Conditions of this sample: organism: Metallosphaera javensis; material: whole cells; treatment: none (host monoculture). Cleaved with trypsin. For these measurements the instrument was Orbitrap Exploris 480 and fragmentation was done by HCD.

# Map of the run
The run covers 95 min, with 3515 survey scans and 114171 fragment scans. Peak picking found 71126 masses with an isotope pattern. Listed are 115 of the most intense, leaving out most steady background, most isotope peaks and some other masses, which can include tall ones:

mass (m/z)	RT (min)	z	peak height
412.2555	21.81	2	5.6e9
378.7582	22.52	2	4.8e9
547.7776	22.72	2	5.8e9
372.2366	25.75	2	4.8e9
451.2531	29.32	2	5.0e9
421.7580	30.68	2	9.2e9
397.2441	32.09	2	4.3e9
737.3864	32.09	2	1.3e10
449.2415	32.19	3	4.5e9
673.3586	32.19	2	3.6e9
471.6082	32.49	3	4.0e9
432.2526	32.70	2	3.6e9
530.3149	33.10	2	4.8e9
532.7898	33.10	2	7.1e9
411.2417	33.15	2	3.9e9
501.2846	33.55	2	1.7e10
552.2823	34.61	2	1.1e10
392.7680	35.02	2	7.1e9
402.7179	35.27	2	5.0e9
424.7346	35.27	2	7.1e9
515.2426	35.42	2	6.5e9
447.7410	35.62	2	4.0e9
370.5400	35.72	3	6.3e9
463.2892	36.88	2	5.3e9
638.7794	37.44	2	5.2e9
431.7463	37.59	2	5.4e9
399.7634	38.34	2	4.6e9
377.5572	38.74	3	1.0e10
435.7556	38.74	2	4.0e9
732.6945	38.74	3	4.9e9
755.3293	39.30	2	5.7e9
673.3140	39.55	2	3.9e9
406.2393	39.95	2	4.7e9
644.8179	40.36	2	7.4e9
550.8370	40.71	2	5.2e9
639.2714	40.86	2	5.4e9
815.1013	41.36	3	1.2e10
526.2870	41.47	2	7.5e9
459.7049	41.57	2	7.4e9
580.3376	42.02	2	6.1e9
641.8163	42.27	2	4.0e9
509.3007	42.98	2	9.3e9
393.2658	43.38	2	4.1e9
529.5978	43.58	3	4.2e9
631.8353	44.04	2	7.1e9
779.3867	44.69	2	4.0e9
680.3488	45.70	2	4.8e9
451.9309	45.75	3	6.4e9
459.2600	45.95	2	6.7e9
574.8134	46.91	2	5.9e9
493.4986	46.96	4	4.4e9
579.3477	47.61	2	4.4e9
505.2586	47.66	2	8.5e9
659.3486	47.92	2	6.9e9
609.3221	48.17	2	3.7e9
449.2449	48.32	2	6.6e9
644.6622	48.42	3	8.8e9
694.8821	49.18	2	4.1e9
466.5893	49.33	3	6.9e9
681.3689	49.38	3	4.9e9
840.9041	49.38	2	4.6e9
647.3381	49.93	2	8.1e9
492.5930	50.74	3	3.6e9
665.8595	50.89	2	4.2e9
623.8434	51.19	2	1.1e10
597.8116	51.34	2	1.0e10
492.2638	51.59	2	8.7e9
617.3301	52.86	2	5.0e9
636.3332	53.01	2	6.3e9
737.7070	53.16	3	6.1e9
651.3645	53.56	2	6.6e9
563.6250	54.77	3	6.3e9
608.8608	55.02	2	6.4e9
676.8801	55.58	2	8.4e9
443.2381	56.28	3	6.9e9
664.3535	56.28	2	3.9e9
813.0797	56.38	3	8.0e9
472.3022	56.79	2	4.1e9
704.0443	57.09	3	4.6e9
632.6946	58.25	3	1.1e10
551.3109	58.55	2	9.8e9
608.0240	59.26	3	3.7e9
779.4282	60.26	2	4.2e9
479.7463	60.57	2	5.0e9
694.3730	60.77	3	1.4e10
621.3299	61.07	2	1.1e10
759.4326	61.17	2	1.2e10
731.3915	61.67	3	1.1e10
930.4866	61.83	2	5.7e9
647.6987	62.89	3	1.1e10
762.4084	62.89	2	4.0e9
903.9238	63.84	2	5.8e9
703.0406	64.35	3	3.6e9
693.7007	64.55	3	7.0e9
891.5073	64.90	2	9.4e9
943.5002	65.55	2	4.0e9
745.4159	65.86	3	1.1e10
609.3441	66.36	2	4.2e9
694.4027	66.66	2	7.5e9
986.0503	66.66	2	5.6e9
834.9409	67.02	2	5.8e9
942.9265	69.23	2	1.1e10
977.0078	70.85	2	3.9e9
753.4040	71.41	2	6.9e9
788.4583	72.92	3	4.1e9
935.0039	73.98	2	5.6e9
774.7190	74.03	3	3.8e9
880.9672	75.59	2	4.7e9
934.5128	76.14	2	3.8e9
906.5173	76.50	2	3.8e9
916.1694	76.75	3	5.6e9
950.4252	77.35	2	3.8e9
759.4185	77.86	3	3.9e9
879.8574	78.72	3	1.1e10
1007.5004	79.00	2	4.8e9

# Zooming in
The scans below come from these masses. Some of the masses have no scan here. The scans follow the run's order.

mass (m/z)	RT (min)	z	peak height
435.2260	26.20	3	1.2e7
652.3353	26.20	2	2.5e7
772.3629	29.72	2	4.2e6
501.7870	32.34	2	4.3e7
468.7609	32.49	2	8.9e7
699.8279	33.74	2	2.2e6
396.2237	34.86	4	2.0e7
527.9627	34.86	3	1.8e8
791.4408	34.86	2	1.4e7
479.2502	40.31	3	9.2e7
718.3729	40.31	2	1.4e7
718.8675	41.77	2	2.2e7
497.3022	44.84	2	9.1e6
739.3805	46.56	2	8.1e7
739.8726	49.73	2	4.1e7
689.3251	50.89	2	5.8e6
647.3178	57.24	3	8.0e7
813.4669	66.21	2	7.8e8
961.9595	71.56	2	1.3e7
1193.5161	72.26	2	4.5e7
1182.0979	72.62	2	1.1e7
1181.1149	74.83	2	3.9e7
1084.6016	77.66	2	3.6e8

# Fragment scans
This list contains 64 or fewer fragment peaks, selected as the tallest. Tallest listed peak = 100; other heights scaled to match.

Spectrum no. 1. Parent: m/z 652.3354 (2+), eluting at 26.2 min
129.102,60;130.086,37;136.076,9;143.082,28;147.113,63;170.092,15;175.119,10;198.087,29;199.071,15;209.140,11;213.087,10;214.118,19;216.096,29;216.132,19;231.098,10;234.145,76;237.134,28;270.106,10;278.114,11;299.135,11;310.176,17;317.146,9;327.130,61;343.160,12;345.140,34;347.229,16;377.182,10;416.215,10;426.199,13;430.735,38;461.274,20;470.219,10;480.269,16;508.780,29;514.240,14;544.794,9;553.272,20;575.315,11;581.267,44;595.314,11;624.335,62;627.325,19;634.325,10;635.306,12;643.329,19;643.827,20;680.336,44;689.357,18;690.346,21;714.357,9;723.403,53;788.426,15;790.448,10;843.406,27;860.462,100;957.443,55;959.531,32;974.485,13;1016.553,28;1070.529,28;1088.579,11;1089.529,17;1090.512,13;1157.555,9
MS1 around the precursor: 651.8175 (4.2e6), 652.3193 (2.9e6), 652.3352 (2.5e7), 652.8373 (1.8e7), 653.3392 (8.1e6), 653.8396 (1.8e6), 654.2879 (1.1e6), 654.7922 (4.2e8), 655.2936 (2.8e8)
Peak assignments: 147.11 [y1], 234.15 [y2], 347.23 [y3], 461.27 [y4], 624.34 [y5], 723.40 [y6], 860.46 [y7], 430.74 [y7^2], 959.53 [y8], 480.27 [y8^2], 1088.58 [y9], 544.79 [y9^2], 595.31 [y10^2], 216.10 [b3], 345.14 [b4], 581.27 [b6], 680.34 [b7], 843.41 [b8], 957.44 [b9], 1070.53 [b10], 1157.56 [b11], 129.10 [y1-H2O], 130.09 [y1-NH3], 216.13 [y2-H2O], 198.09 [b3-H2O], 327.13 [b4-H2O], 426.20 [b5-H2O], 470.22 [b9-H2O^2], 317.15 [a4], 553.27 [a6], 643.33 [prec-H2O^2], 643.83 [prec-NH3^2], 209.14 [internal-VH-CO], 213.09 [internal-TE-H2O], 231.10 [internal-TE], 237.13 [internal-VH], 278.11 [internal-YN], 377.18 [internal-VYN], 514.24 [internal-HVYN], 136.08 [immonium Y]
Proposed peptides:
1. GGTEVHVYNLSK	99%

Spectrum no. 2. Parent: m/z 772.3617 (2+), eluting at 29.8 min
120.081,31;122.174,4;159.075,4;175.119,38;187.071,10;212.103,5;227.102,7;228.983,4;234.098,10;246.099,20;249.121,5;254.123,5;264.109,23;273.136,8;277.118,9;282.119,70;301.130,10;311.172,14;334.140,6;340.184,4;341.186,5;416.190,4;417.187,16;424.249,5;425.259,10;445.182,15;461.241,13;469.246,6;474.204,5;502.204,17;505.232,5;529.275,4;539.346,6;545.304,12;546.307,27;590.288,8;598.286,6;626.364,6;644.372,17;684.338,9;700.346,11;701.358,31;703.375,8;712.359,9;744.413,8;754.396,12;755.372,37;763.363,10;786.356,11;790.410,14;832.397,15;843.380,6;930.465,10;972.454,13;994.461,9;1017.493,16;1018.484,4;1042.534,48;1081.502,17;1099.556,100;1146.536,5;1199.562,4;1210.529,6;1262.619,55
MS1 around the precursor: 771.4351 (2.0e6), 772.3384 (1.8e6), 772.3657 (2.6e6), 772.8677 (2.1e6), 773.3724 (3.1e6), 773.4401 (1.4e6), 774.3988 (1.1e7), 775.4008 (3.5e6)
Peak assignments: 505.23 [y4], 701.36 [y6], 832.40 [y7], 1042.53 [y9], 1099.56 [y10], 1262.62 [y11], 700.35 [y12^2], 282.12 [b3], 445.18 [b4], 502.20 [b5], 843.38 [b8], 264.11 [b3-H2O], 254.12 [a3], 417.19 [a4], 763.36 [prec-H2O^2], 273.14 [internal-HY-CO], 301.13 [internal-HY]
Proposed peptides:
1. GSHYGPIMPVSQRD	90%

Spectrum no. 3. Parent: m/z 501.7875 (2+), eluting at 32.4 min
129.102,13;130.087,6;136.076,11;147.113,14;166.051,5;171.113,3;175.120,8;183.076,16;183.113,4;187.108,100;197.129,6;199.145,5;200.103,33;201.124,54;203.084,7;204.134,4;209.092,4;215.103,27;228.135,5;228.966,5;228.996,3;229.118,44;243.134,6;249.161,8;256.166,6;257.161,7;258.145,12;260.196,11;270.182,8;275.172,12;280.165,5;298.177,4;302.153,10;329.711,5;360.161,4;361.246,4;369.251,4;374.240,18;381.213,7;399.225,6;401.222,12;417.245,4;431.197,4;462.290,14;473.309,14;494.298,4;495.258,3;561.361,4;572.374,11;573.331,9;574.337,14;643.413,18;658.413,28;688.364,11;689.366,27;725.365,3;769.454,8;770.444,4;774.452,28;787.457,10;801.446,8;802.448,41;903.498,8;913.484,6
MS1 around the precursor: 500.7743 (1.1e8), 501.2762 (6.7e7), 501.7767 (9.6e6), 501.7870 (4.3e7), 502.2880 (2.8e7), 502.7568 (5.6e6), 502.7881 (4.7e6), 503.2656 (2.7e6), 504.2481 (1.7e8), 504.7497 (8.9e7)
Peak assignments: 147.11 [y1], 275.17 [y2], 374.24 [y3], 473.31 [y4], 572.37 [y5], 643.41 [y6], 774.45 [y7], 903.50 [y8], 229.12 [b2], 360.16 [b3], 431.20 [b4], 129.10 [y1-H2O], 130.09 [y1-NH3], 257.16 [y2-H2O], 258.15 [y2-NH3], 201.12 [a2], 270.18 [internal-AVV], 302.15 [internal-MAV], 369.25 [internal-AVVV], 401.22 [internal-MAVV]
Proposed peptides:
1. VEMAVVVQK	99%
Looks chimeric with: DVEPVTTIK [z=2] - 215.10 [b2], 260.20 [y2], 361.25 [y3], 462.29 [y4], 561.36 [y5], 658.41 [y6], 787.46 [y7]

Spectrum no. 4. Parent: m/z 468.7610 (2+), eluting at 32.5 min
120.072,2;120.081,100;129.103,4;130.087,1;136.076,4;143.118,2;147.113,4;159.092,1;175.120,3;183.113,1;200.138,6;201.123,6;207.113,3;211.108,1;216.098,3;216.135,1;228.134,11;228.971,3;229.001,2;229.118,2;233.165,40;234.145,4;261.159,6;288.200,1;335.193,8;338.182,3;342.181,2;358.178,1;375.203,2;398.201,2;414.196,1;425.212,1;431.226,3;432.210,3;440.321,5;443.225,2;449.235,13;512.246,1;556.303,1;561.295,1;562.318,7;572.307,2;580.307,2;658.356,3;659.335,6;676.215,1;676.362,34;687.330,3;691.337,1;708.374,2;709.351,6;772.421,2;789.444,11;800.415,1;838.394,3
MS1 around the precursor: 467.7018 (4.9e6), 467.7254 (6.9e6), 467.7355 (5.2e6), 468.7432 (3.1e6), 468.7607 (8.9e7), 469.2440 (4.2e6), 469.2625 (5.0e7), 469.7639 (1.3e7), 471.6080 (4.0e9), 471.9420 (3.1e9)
Peak assignments: 147.11 [y1], 234.15 [y2], 335.19 [y3], 449.24 [y4], 562.32 [y5], 676.36 [y6], 789.44 [y7], 261.16 [b2], 375.20 [b3], 129.10 [y1-H2O], 130.09 [y1-NH3], 216.14 [y2-H2O], 431.23 [y4-H2O], 432.21 [y4-NH3], 658.36 [y6-H2O], 659.34 [y6-NH3], 772.42 [y7-NH3], 358.18 [b3-NH3], 233.17 [a2], 200.14 [internal-LN-CO], 216.10 [internal-NT], 228.13 [internal-LN], 443.23 [internal-NINT], 120.08 [immonium F]
Proposed peptides:
1. FLNINTSK	99%

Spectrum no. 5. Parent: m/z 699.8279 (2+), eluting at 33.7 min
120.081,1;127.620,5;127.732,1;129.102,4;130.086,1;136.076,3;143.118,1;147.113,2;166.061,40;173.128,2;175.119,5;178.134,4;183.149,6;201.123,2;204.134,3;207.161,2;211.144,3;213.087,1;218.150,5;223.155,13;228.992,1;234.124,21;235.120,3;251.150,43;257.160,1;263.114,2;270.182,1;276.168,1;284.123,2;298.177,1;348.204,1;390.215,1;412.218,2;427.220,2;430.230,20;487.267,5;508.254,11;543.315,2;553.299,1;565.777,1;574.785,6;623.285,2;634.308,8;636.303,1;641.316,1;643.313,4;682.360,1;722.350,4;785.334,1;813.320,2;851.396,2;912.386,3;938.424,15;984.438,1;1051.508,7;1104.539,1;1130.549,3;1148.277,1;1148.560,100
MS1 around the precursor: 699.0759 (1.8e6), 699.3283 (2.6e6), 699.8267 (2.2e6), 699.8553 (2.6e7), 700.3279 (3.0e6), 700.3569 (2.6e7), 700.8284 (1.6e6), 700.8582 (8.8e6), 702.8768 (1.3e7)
Peak assignments: 147.11 [y1], 204.13 [y2], 390.22 [y3], 487.27 [y4], 813.32 [b7], 912.39 [b8], 129.10 [y1-H2O], 130.09 [y1-NH3]
Proposed peptides:
1. C(+57.02)GTEDHIVPWGK	90%
Looks chimeric with: IHPLSEVDTMTR [z=2] - 175.12 [y1], 251.15 [b2], 276.17 [y2], 348.20 [b3], 508.25 [y4], 623.29 [y5], 722.35 [y6], 851.40 [y7], 938.42 [y8], 1051.51 [y9], 1148.56 [y10]

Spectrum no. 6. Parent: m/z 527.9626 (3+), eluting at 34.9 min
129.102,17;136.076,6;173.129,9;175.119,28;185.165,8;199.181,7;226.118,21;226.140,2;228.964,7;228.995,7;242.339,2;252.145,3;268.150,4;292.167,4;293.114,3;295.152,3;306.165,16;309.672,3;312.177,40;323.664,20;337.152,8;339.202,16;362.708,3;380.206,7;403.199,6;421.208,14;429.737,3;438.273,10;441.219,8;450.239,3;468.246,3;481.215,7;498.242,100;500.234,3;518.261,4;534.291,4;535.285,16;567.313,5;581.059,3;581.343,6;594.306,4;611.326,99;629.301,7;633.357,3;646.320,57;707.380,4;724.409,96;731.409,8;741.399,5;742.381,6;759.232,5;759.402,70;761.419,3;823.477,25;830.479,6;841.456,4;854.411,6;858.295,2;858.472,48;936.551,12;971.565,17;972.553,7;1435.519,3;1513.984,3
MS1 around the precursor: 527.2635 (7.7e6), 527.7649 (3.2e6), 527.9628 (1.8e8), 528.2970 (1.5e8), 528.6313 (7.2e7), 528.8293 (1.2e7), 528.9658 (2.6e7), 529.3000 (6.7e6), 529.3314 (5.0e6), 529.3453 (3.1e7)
Peak assignments: 175.12 [y1], 312.18 [y2], 441.22 [y3], 498.24 [y4], 611.33 [y5], 306.17 [y5^2], 724.41 [y6], 362.71 [y6^2], 823.48 [y7], 581.34 [y10^2], 292.17 [b2], 421.21 [b3], 518.26 [b4], 646.32 [b5], 323.66 [b5^2], 759.40 [b6], 380.21 [b6^2], 858.47 [b7], 429.74 [b7^2], 295.15 [y2-NH3], 481.22 [y4-NH3], 707.38 [y6-NH3], 403.20 [b3-H2O], 741.40 [b6-H2O], 742.38 [b6-NH3], 731.41 [a6], 830.48 [a7], 226.12 [internal-PQ], 293.11 [internal-YE], 339.20 [internal-PQL], 438.27 [internal-PQLV], 468.25 [internal-EPQL], 136.08 [immonium Y]
Proposed peptides:
1. KYEPQLVILGEHR	99%

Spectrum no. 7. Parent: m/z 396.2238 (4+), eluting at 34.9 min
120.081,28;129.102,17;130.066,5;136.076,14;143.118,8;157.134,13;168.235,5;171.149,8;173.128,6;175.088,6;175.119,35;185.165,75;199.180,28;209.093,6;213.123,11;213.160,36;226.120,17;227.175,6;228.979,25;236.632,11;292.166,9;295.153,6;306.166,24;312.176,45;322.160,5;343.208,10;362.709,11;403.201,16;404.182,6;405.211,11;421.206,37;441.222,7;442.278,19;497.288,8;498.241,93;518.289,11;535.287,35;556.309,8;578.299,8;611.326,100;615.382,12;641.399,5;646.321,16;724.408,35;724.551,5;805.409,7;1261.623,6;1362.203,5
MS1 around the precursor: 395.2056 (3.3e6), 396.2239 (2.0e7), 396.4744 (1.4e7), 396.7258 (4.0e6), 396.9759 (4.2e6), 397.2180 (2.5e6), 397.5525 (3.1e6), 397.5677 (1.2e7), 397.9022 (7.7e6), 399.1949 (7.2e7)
The same neutral mass as scan 6, in a different charge state and at about the same time. Recurring here: that scan's y1, y2, y3, y4, y5, y5^2, y6 and y6^2.
Peak assignments: 175.12 [y1], 312.18 [y2], 441.22 [y3], 498.24 [y4], 611.33 [y5], 306.17 [y5^2], 724.41 [y6], 362.71 [y6^2], 292.17 [b2], 421.21 [b3], 646.32 [b5], 295.15 [y2-NH3], 403.20 [b3-H2O], 404.18 [b3-NH3], 185.17 [internal-LV-CO], 199.18 [internal-IL-CO], 213.16 [internal-LV], 226.12 [internal-PQ], 227.18 [internal-IL], 136.08 [immonium Y]
Proposed peptides:
1. KYEPQLVILGEHR	99%

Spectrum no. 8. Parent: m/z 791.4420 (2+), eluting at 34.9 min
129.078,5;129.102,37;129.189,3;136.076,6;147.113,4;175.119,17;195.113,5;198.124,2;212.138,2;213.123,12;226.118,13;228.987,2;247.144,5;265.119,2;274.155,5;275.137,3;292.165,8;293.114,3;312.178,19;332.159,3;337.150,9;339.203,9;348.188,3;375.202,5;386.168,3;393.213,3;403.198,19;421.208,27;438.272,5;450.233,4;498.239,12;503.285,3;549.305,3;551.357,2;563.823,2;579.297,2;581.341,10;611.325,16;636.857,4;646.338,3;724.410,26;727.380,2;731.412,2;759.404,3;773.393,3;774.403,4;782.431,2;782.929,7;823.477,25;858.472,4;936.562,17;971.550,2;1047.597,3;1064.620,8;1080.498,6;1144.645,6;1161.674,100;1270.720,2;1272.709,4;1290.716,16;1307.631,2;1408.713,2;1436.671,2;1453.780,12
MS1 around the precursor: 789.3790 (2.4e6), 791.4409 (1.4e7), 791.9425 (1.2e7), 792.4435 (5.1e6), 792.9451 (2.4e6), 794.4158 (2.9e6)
Same neutral mass as scan 7, in a different charge state and at about the same time. Recurring here: that scan's b2, b3, y1, y2, y4, y5 and y6.
Peak assignments: 175.12 [y1], 312.18 [y2], 498.24 [y4], 611.33 [y5], 724.41 [y6], 823.48 [y7], 936.56 [y8], 1064.62 [y9], 1161.67 [y10], 581.34 [y10^2], 1290.72 [y11], 1453.78 [y12], 292.17 [b2], 421.21 [b3], 759.40 [b6], 858.47 [b7], 971.55 [b8], 1047.60 [y9-NH3], 1144.65 [y10-NH3], 1272.71 [y11-H2O], 636.86 [y11-H2O^2], 274.16 [b2-H2O], 275.14 [b2-NH3], 403.20 [b3-H2O], 393.21 [a3], 731.41 [a6], 782.43 [prec-H2O^2], 782.93 [prec-NH3^2], 198.12 [internal-PQ-CO], 226.12 [internal-PQ], 265.12 [internal-YE-CO], 293.11 [internal-YE], 339.20 [internal-PQL], 438.27 [internal-PQLV], 551.36 [internal-PQLVI], 136.08 [immonium Y]
Proposed peptides:
1. KYEPQLVILGEHR	99%

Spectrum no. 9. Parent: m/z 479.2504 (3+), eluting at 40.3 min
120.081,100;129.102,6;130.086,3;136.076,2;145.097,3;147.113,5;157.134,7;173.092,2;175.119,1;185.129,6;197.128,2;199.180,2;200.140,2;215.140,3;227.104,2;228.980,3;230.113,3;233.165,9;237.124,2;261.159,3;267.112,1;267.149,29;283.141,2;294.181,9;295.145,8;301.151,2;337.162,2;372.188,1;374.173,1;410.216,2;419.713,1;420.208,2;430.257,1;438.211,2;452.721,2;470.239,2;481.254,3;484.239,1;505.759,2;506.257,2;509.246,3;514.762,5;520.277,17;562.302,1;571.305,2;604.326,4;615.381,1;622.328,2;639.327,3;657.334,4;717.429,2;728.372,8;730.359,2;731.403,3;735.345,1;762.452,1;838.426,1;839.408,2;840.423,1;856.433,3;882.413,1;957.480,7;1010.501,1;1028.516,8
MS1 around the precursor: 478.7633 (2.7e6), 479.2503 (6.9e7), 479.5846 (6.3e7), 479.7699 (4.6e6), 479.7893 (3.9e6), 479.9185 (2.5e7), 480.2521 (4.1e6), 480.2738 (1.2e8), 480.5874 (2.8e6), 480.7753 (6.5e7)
Peak assignments: 147.11 [y1], 294.18 [y2], 520.28 [y4], 657.33 [y5], 728.37 [y6], 856.43 [y7], 957.48 [y8], 1028.52 [y9], 514.76 [y9^2], 571.31 [y10^2], 295.15 [b2], 129.10 [y1-H2O], 130.09 [y1-NH3], 639.33 [y5-H2O], 838.43 [y7-H2O], 839.41 [y7-NH3], 419.71 [y7-H2O^2], 420.21 [y7-NH3^2], 470.24 [y8-H2O^2], 1010.50 [y9-H2O], 505.76 [y9-H2O^2], 562.30 [b5-H2O], 267.15 [a2], 145.10 [internal-AT-CO], 157.13 [internal-IA-CO], 173.09 [internal-AT], 185.13 [internal-IA], 227.10 [internal-PE], 230.11 [internal-TQ], 233.17 [internal-FI-CO], 261.16 [internal-FI], 283.14 [internal-ATQ-H2O], 301.15 [internal-ATQ], 337.16 [internal-QAH], 372.19 [internal-ATQA], 374.17 [internal-PEF], 438.21 [internal-TQAH], 120.08 [immonium F], 506.26 [y9-H2O^2 iso1]
Proposed peptides:
1. FFIATQAHPEFK	99%

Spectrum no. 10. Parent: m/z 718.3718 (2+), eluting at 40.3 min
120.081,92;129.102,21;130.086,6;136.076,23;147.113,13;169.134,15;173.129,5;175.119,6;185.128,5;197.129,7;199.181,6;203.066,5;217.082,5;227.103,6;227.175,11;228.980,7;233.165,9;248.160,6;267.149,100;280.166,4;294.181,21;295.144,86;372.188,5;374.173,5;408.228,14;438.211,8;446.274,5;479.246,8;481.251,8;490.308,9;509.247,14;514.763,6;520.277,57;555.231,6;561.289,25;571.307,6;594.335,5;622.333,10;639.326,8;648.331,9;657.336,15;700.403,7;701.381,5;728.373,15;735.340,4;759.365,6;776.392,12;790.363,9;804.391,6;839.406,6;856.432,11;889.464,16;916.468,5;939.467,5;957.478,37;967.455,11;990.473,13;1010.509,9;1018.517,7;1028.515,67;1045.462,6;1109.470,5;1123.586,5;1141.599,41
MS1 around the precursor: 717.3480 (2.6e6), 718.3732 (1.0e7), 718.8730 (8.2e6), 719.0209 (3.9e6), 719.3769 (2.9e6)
Same neutral mass as scan 9, in a different charge state and at about the same time. Shared peaks include that scan's y4, y5, y6, y7, y8, y9, y9^2 and y10^2.
Peak assignments: 147.11 [y1], 294.18 [y2], 520.28 [y4], 657.34 [y5], 728.37 [y6], 856.43 [y7], 957.48 [y8], 479.25 [y8^2], 1028.52 [y9], 514.76 [y9^2], 1141.60 [y10], 571.31 [y10^2], 295.14 [b2], 408.23 [b3], 916.47 [b8], 129.10 [y1-H2O], 130.09 [y1-NH3], 639.33 [y5-H2O], 839.41 [y7-NH3], 939.47 [y8-H2O], 1010.51 [y9-H2O], 1123.59 [y10-H2O], 267.15 [a2], 185.13 [internal-IA], 227.10 [internal-PE], 372.19 [internal-ATQA], 374.17 [internal-PEF], 438.21 [internal-TQAH], 120.08 [immonium F]
Proposed peptides:
1. FFIATQAHPEFK	99%

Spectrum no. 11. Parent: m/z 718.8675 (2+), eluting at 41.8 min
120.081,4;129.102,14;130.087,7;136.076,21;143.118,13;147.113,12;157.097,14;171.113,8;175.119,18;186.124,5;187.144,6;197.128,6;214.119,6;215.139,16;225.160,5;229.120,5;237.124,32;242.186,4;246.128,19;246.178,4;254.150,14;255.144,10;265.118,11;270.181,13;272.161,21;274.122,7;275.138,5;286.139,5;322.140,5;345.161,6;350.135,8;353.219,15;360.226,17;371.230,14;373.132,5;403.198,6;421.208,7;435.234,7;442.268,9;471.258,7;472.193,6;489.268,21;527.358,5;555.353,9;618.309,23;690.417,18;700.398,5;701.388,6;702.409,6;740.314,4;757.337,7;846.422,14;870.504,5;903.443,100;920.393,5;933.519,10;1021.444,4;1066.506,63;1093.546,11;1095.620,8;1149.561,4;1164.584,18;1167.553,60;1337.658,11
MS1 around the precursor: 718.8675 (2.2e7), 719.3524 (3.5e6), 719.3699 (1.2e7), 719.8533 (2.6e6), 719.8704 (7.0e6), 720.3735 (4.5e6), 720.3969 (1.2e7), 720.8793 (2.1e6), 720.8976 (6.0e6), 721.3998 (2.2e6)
Peak assignments: 147.11 [y1], 246.18 [y2], 360.23 [y3], 489.27 [y4], 618.31 [y5], 846.42 [y7], 903.44 [y8], 1066.51 [y9], 1167.55 [y10], 1337.66 [y12], 157.10 [b2], 270.18 [b3], 371.23 [b4], 130.09 [y1-NH3], 471.26 [y4-H2O], 353.22 [b4-H2O], 129.10 [a2], 242.19 [a3], 143.12 [internal-GI-CO], 171.11 [internal-GI], 186.12 [internal-NV-CO], 187.14 [internal-IT-CO], 197.13 [internal-IT-H2O], 214.12 [internal-NV], 215.14 [internal-IT], 229.12 [internal-EV], 237.12 [internal-TY-CO], 254.15 [internal-GIT-H2O], 265.12 [internal-TY], 272.16 [internal-GIT], 286.14 [internal-GEV], 322.14 [internal-TYG], 350.14 [internal-YGE], 136.08 [immonium Y]
Proposed peptides:
1. VGITYGEVEENVK	99%
Looks chimeric with: C(+57.02)LAC(+57.02)GTQLVYPR [z=2] - 175.12 [y1], 274.12 [b2], 345.16 [b3], 435.23 [y3], 933.52 [y8], 1093.55 [y9], 1164.58 [y10]

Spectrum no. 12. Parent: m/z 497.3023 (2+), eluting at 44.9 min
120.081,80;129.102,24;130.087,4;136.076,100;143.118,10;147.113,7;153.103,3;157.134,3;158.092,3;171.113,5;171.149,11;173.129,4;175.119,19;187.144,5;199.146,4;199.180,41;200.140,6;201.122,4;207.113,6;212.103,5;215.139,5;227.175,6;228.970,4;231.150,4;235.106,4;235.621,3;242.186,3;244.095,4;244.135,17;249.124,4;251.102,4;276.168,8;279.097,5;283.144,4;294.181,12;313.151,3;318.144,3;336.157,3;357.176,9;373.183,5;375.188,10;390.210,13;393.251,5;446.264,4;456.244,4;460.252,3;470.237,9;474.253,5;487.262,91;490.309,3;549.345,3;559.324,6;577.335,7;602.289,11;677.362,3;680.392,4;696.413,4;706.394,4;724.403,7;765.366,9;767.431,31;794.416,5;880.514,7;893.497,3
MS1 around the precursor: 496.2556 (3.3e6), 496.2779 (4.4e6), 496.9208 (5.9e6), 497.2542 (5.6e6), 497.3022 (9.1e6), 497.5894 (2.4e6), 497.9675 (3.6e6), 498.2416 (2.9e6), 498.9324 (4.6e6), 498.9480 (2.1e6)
Peak assignments: 147.11 [y1], 294.18 [y2], 393.25 [y3], 680.39 [y6], 767.43 [y7], 880.51 [y8], 227.18 [b2], 129.10 [y1-H2O], 130.09 [y1-NH3], 199.18 [a2], 375.19 [internal-ISSS], 120.08 [immonium F]
Proposed peptides:
1. IISSSLVFK	99%

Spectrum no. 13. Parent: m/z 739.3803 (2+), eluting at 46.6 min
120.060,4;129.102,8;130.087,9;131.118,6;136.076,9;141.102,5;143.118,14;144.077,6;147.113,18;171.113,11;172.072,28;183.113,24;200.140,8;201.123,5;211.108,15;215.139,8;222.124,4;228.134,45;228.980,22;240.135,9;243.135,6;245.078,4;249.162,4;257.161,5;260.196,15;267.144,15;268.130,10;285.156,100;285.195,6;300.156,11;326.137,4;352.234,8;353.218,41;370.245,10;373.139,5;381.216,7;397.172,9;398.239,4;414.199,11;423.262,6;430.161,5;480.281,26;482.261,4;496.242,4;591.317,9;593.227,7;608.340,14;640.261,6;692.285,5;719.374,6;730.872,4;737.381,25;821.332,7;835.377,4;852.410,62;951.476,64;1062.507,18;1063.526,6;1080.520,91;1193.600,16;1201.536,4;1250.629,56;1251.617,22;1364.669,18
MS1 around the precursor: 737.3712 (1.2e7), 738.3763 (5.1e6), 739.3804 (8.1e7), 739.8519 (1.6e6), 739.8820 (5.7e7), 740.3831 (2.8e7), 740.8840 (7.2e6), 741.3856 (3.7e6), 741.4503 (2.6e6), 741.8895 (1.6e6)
Peak assignments: 147.11 [y1], 260.20 [y2], 423.26 [y3], 480.28 [y4], 608.34 [y5], 737.38 [y6], 852.41 [y7], 951.48 [y8], 1080.52 [y9], 1193.60 [y10], 1250.63 [y11], 1364.67 [y12], 228.13 [b2], 285.16 [b3], 398.24 [b4], 129.10 [y1-H2O], 130.09 [y1-NH3], 591.32 [y5-NH3], 719.37 [y6-H2O], 835.38 [y7-NH3], 1062.51 [y9-H2O], 211.11 [b2-NH3], 267.14 [b3-H2O], 268.13 [b3-NH3], 381.22 [b4-NH3], 1201.54 [b11-NH3], 200.14 [a2], 257.16 [a3], 370.25 [a4], 730.87 [prec-NH3^2], 143.12 [internal-GL-CO], 144.08 [internal-NG-CO], 171.11 [internal-GL], 172.07 [internal-NG], 215.14 [internal-LE-CO], 243.14 [internal-LE], 245.08 [internal-DE], 300.16 [internal-GLE], 414.20 [internal-NGLE], 136.08 [immonium Y]
Proposed peptides:
1. INGLEVDEQGYIK	99%

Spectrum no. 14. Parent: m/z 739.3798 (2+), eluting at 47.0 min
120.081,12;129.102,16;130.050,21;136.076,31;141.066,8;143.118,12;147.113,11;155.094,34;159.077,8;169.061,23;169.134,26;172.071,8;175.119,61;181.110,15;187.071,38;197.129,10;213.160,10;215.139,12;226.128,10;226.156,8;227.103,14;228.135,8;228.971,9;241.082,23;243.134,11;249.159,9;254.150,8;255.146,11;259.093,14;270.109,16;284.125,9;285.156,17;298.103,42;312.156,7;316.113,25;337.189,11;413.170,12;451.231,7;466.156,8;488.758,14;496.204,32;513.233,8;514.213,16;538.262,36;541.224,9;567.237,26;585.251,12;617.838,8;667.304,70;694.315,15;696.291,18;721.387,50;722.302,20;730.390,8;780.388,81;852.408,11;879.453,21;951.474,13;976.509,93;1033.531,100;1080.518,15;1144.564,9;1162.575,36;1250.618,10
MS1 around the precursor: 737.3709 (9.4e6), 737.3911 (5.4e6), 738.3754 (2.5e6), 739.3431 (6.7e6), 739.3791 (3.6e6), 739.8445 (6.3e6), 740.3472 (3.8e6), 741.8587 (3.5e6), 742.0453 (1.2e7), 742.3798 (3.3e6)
The same precursor as scan 13 and at about the same time. The peaks in common include that scan's b2, b3, y1, y7, y8, y9 and y11.
Peak assignments: 147.11 [y1], 852.41 [y7], 951.47 [y8], 1080.52 [y9], 1250.62 [y11], 228.14 [b2], 285.16 [b3], 129.10 [y1-H2O], 136.08 [immonium Y]
Proposed peptides:
1. INGLEVDEQGYIK	90%

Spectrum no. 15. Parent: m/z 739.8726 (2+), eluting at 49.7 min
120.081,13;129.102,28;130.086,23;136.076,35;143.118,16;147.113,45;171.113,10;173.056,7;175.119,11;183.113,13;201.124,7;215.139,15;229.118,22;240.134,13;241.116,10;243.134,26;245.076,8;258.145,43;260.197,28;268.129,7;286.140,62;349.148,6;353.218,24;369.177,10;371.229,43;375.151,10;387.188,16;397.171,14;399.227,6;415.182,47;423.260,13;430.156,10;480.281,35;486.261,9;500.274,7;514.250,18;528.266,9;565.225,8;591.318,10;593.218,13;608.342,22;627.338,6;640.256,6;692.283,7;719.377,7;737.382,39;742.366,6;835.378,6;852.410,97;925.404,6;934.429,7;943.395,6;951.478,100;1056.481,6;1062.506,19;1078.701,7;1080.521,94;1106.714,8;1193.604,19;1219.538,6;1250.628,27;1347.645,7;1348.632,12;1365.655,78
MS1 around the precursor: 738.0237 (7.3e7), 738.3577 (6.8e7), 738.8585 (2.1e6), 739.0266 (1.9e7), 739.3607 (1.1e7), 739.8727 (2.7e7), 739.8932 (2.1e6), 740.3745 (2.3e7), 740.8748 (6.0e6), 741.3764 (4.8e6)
Compared with scan 13, this peptide measures about 0.98 Da heavier. Shared peaks include that scan's y4, y5, y6, y7, y8, y9, y10 and y11. Moved by the same mass: that scan's b2 to 229.12, b3 to 286.14, b4 to 399.23, y12 to 1365.66.
Peak assignments: 147.11 [y1], 260.20 [y2], 423.26 [y3], 480.28 [y4], 608.34 [y5], 737.38 [y6], 852.41 [y7], 951.48 [y8], 1080.52 [y9], 1193.60 [y10], 1250.63 [y11], 1365.66 [y12], 229.12 [b2], 286.14 [b3], 399.23 [b4], 528.27 [b5], 627.34 [b6], 742.37 [b7], 1056.48 [b10], 1219.54 [b11], 129.10 [y1-H2O], 130.09 [y1-NH3], 591.32 [y5-NH3], 719.38 [y6-H2O], 835.38 [y7-NH3], 1062.51 [y9-H2O], 1347.65 [y12-H2O], 1348.63 [y12-NH3], 268.13 [b3-H2O], 201.12 [a2], 258.15 [a3], 371.23 [a4], 500.27 [a5], 143.12 [internal-GL-CO], 171.11 [internal-GL], 173.06 [internal-N(+0.98)G], 215.14 [internal-LE-CO], 243.13 [internal-LE], 245.08 [internal-DE], 349.15 [internal-QGY], 415.18 [internal-N(+0.98)GLE], 430.16 [internal-DEQG], 136.08 [immonium Y]
Proposed peptides:
1. IN(+0.98)GLEVDEQGYIK	99%

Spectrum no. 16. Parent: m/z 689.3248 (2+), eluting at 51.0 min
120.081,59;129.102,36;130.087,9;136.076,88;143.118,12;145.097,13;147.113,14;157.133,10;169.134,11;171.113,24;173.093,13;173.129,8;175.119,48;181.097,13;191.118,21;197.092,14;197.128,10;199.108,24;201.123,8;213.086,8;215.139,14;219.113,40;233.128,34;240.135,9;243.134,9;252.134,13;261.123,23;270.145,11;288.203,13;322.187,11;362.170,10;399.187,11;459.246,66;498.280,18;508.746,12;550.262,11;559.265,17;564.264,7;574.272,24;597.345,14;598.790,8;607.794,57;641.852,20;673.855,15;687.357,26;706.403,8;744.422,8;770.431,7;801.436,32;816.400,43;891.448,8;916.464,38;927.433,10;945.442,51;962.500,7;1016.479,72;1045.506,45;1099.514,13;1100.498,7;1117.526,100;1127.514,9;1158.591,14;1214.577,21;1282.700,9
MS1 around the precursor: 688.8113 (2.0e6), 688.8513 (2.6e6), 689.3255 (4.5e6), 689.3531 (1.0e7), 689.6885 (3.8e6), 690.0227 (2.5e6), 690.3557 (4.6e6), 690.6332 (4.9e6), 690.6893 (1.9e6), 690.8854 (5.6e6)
Peak assignments: 175.12 [y1], 322.19 [y2], 459.25 [y3], 574.27 [y4], 687.36 [y5], 816.40 [y6], 945.44 [y7], 1016.48 [y8], 508.75 [y8^2], 1117.53 [y9], 559.27 [y9^2], 1214.58 [y10], 607.79 [y10^2], 261.12 [b2], 362.17 [b3], 927.43 [y7-H2O], 1099.51 [y9-H2O], 1100.50 [y9-NH3], 550.26 [y9-H2O^2], 598.79 [y10-H2O^2], 233.13 [a2], 145.10 [internal-TA-CO], 171.11 [internal-PT-CO], 173.09 [internal-TA], 181.10 [internal-PT-H2O], 199.11 [internal-PT], 215.14 [internal-EI-CO], 243.13 [internal-EI], 252.13 [internal-PTA-H2O], 270.15 [internal-PTA], 399.19 [internal-PTAE], 120.08 [immonium F], 136.08 [immonium Y]
Proposed peptides:
1. YPTAEEIDHFR	99%

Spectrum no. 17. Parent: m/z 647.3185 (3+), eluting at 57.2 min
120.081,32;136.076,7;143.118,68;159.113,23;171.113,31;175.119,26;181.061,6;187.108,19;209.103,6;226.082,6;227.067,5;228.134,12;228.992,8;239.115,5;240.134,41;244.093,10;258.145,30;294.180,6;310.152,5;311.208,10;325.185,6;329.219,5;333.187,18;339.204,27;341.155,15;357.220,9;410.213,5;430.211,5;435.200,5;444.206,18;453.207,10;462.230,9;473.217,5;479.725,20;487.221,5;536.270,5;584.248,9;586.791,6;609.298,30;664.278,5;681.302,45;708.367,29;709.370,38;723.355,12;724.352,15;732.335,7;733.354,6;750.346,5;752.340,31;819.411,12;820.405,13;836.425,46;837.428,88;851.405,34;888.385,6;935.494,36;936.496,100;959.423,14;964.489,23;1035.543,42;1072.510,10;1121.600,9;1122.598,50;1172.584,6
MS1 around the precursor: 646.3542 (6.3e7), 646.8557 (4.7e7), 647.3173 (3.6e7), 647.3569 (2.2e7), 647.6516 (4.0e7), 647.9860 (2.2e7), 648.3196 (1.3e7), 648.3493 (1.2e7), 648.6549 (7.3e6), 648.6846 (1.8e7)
Peak assignments: 175.12 [y1], 453.21 [y3], 584.25 [y4], 681.30 [y5], 341.16 [y5^2], 752.34 [y6], 851.41 [y7], 964.49 [y8], 1172.58 [y10], 586.79 [y10^2], 244.09 [b2], 435.20 [y3-H2O], 664.28 [y5-NH3], 226.08 [b2-H2O], 227.07 [b2-NH3], 487.22 [b4-NH3], 750.35 [b6-H2O], 888.39 [b7-NH3], 444.21 [b7-H2O^2], 959.42 [b8-NH3], 479.73 [b8-H2O^2], 1072.51 [b9-NH3], 536.27 [b9-H2O^2], 310.15 [internal-THA], 473.22 [internal-YTHA], 120.08 [immonium F], 136.08 [immonium Y]
Proposed peptides:
1. QDLFYTHAIVAPMYDR	99%

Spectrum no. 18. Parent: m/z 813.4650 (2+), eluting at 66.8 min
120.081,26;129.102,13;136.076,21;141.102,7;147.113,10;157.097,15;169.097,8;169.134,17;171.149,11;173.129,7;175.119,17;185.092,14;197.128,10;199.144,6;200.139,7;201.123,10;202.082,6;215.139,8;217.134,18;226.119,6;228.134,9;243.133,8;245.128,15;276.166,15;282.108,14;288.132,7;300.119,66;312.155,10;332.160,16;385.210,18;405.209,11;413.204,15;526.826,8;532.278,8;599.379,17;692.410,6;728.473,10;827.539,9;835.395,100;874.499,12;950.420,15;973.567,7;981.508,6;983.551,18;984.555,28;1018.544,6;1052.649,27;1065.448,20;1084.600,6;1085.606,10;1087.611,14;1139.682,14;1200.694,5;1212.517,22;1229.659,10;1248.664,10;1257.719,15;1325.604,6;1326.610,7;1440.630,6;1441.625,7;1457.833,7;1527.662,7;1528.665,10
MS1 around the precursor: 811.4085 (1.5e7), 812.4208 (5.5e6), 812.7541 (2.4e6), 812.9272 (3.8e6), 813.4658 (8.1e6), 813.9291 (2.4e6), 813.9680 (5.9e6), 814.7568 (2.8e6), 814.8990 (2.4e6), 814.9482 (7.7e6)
Peak assignments: 147.11 [y1], 728.47 [y7], 827.54 [y8], 1052.65 [y10], 526.83 [y10^2], 1139.68 [y11], 692.41 [y13^2], 243.13 [b2], 129.10 [y1-H2O], 215.14 [a2], 120.08 [immonium F]
Proposed peptides:
1. LEPFSPQVGIVQALK	90%

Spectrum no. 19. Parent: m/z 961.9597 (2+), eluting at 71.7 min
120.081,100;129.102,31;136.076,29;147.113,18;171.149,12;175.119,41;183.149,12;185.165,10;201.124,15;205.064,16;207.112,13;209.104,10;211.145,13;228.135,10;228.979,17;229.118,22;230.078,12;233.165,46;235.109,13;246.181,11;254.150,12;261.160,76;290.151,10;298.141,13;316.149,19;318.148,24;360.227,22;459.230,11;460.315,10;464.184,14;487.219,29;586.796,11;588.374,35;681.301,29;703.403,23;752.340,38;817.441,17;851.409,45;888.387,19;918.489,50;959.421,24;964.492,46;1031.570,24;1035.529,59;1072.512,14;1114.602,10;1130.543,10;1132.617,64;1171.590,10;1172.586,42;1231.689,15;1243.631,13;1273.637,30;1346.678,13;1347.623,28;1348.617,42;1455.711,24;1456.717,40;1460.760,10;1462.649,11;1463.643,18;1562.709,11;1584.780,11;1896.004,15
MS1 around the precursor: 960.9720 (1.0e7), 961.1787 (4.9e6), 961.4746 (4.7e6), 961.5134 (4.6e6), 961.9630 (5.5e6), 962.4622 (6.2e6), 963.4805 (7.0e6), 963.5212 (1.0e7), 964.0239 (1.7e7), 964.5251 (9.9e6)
Compared with scan 17, this peptide measures about 17.03 Da lighter. Recurring here: scan 17's y1, y5, y6, y7, y8, y10 and y10^2.
Peak assignments: 175.12 [y1], 681.30 [y5], 752.34 [y6], 851.41 [y7], 964.49 [y8], 1035.53 [y9], 1172.59 [y10], 586.80 [y10^2], 1273.64 [y11], 487.22 [b4], 888.39 [b7], 959.42 [b8], 1072.51 [b9], 1171.59 [b10], 120.08 [immonium F], 136.08 [immonium Y]
Proposed peptides:
1. (-17.03)-QDLFYTHAIVAPMYDR	99%

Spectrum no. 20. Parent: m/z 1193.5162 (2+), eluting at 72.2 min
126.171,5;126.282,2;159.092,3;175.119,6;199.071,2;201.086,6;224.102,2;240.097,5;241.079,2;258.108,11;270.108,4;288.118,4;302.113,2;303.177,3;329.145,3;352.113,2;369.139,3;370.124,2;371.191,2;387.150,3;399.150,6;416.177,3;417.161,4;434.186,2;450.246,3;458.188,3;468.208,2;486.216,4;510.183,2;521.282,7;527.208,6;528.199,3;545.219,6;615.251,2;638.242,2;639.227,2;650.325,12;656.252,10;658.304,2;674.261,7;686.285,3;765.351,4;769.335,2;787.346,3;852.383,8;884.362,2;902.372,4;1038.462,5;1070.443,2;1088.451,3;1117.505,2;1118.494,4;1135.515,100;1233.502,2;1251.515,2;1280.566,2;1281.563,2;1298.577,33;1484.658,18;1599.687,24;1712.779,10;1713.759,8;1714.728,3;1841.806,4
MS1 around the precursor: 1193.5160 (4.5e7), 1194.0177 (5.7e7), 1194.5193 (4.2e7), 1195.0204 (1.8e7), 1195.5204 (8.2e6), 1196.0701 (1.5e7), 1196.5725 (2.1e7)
Peak assignments: none
Proposed peptides: no peptide assigned

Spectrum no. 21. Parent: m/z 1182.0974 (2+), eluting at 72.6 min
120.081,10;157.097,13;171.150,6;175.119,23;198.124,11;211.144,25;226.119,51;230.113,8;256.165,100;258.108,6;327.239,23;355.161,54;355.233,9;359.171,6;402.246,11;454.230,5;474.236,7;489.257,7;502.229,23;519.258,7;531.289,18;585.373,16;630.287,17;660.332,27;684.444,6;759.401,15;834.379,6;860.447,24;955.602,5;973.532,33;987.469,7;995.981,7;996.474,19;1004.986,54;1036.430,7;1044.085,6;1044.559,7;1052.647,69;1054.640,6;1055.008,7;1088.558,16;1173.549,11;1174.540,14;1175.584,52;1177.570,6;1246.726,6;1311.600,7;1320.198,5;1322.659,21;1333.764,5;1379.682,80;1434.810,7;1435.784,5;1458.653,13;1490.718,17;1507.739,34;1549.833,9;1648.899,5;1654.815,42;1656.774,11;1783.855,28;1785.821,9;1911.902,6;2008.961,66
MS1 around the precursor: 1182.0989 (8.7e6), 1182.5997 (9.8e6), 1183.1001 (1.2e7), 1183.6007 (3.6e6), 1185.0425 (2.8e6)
Peak assignments: none
Proposed peptides: unassigned

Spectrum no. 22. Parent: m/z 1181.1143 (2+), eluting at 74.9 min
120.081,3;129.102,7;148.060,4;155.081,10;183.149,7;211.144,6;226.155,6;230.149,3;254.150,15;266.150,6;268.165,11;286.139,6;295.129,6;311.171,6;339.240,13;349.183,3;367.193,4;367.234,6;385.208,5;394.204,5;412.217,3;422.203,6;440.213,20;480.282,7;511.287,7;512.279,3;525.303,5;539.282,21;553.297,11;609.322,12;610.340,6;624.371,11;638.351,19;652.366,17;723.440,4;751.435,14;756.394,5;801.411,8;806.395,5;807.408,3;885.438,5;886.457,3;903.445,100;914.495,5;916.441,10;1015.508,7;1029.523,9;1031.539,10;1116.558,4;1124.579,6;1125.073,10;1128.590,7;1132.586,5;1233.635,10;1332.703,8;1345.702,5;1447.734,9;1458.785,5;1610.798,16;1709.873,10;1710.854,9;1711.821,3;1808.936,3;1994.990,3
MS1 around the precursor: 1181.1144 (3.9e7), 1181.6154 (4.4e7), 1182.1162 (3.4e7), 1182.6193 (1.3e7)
Peak assignments: 148.06 [y1], 295.13 [y2], 806.40 [y7], 903.45 [y8], 1031.54 [y9], 1132.59 [y10], 1233.64 [y11], 1332.70 [y12], 1447.73 [y13], 1610.80 [y14], 1709.87 [y15], 1808.94 [y16], 1994.99 [y18], 1124.58 [y21^2], 211.14 [b2], 268.17 [b3], 367.23 [b4], 553.30 [b6], 652.37 [b7], 751.44 [b8], 914.50 [b9], 1029.52 [b10], 1128.59 [b11], 1458.79 [b14], 885.44 [y8-H2O], 183.15 [a2], 339.24 [a4], 525.30 [a6], 624.37 [a7], 723.44 [a8], 155.08 [internal-PG], 226.16 [internal-KP], 230.15 [internal-TK], 254.15 [internal-PGV], 266.15 [internal-PPA], 286.14 [internal-VGE], 311.17 [internal-PGVG], 385.21 [internal-VGEV], 440.21 [internal-PGVGE], 480.28 [internal-PPATI], 539.28 [internal-PGVGEV], 609.32 [internal-PPATIE], 120.08 [immonium F], 1125.07 [y21^2 iso1]
Proposed peptides:
1. IPGVGEVVYDVTTKPPATIEFE	99%

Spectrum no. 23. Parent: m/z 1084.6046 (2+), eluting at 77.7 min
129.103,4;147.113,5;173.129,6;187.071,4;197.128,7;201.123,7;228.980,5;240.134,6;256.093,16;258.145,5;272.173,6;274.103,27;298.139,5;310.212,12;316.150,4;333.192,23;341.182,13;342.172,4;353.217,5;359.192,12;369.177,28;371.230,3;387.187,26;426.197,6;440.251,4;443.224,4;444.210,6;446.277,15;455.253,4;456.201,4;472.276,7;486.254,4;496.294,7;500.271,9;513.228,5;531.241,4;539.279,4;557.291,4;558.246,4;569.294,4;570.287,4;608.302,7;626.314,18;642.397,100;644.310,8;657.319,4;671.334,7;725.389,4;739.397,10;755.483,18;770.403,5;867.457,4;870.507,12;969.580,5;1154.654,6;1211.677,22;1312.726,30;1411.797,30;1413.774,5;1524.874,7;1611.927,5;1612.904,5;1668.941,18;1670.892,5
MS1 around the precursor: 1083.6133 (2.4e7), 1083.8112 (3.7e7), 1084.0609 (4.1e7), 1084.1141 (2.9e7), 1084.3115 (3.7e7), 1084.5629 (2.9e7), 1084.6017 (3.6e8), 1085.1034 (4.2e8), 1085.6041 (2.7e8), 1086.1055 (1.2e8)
Peak assignments: 147.11 [y1], 333.19 [y2], 446.28 [y3], 642.40 [y5], 755.48 [y6], 870.51 [y7], 969.58 [y8], 1154.65 [y10], 1211.68 [y11], 1312.73 [y12], 1411.80 [y13], 1524.87 [y14], 1668.94 [y16], 187.07 [b2], 274.10 [b3], 387.19 [b4], 500.27 [b5], 557.29 [b6], 129.10 [y1-H2O], 256.09 [b3-H2O], 369.18 [b4-H2O], 539.28 [b6-H2O], 626.31 [b7-H2O], 739.40 [b8-H2O], 359.19 [a4], 472.28 [a5], 173.13 [internal-SL-CO], 197.13 [internal-PV], 201.12 [internal-SL], 240.13 [internal-IGS-H2O], 258.15 [internal-IGS], 298.14 [internal-DSL-H2O], 310.21 [internal-IPV], 316.15 [internal-DSL], 371.23 [internal-SLIG], 496.29 [internal-PVLW]
Proposed peptides:
1. ADSLIGSIVTGANVDIPVLWK	99%

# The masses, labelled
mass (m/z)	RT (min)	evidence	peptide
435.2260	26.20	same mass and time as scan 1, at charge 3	GGTEVHVYNLSK
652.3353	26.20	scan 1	GGTEVHVYNLSK
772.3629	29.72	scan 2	GSHYGPIMPVSQRD
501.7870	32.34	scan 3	VEMAVVVQK
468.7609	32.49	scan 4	FLNINTSK
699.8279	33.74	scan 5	C(+57.02)GTEDHIVPWGK
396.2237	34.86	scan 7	KYEPQLVILGEHR
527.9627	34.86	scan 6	KYEPQLVILGEHR
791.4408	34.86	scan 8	KYEPQLVILGEHR
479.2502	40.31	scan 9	FFIATQAHPEFK
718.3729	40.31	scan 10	FFIATQAHPEFK
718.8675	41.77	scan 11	VGITYGEVEENVK
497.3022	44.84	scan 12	IISSSLVFK
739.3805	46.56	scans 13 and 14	INGLEVDEQGYIK
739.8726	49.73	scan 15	IN(+0.98)GLEVDEQGYIK
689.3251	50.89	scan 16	YPTAEEIDHFR
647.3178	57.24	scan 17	QDLFYTHAIVAPMYDR
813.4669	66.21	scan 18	LEPFSPQVGIVQALK
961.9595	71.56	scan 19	(-17.03)-QDLFYTHAIVAPMYDR
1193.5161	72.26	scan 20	unknown
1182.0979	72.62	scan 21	unknown
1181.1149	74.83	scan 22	IPGVGEVVYDVTTKPPATIEFE
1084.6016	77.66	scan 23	ADSLIGSIVTGANVDIPVLWK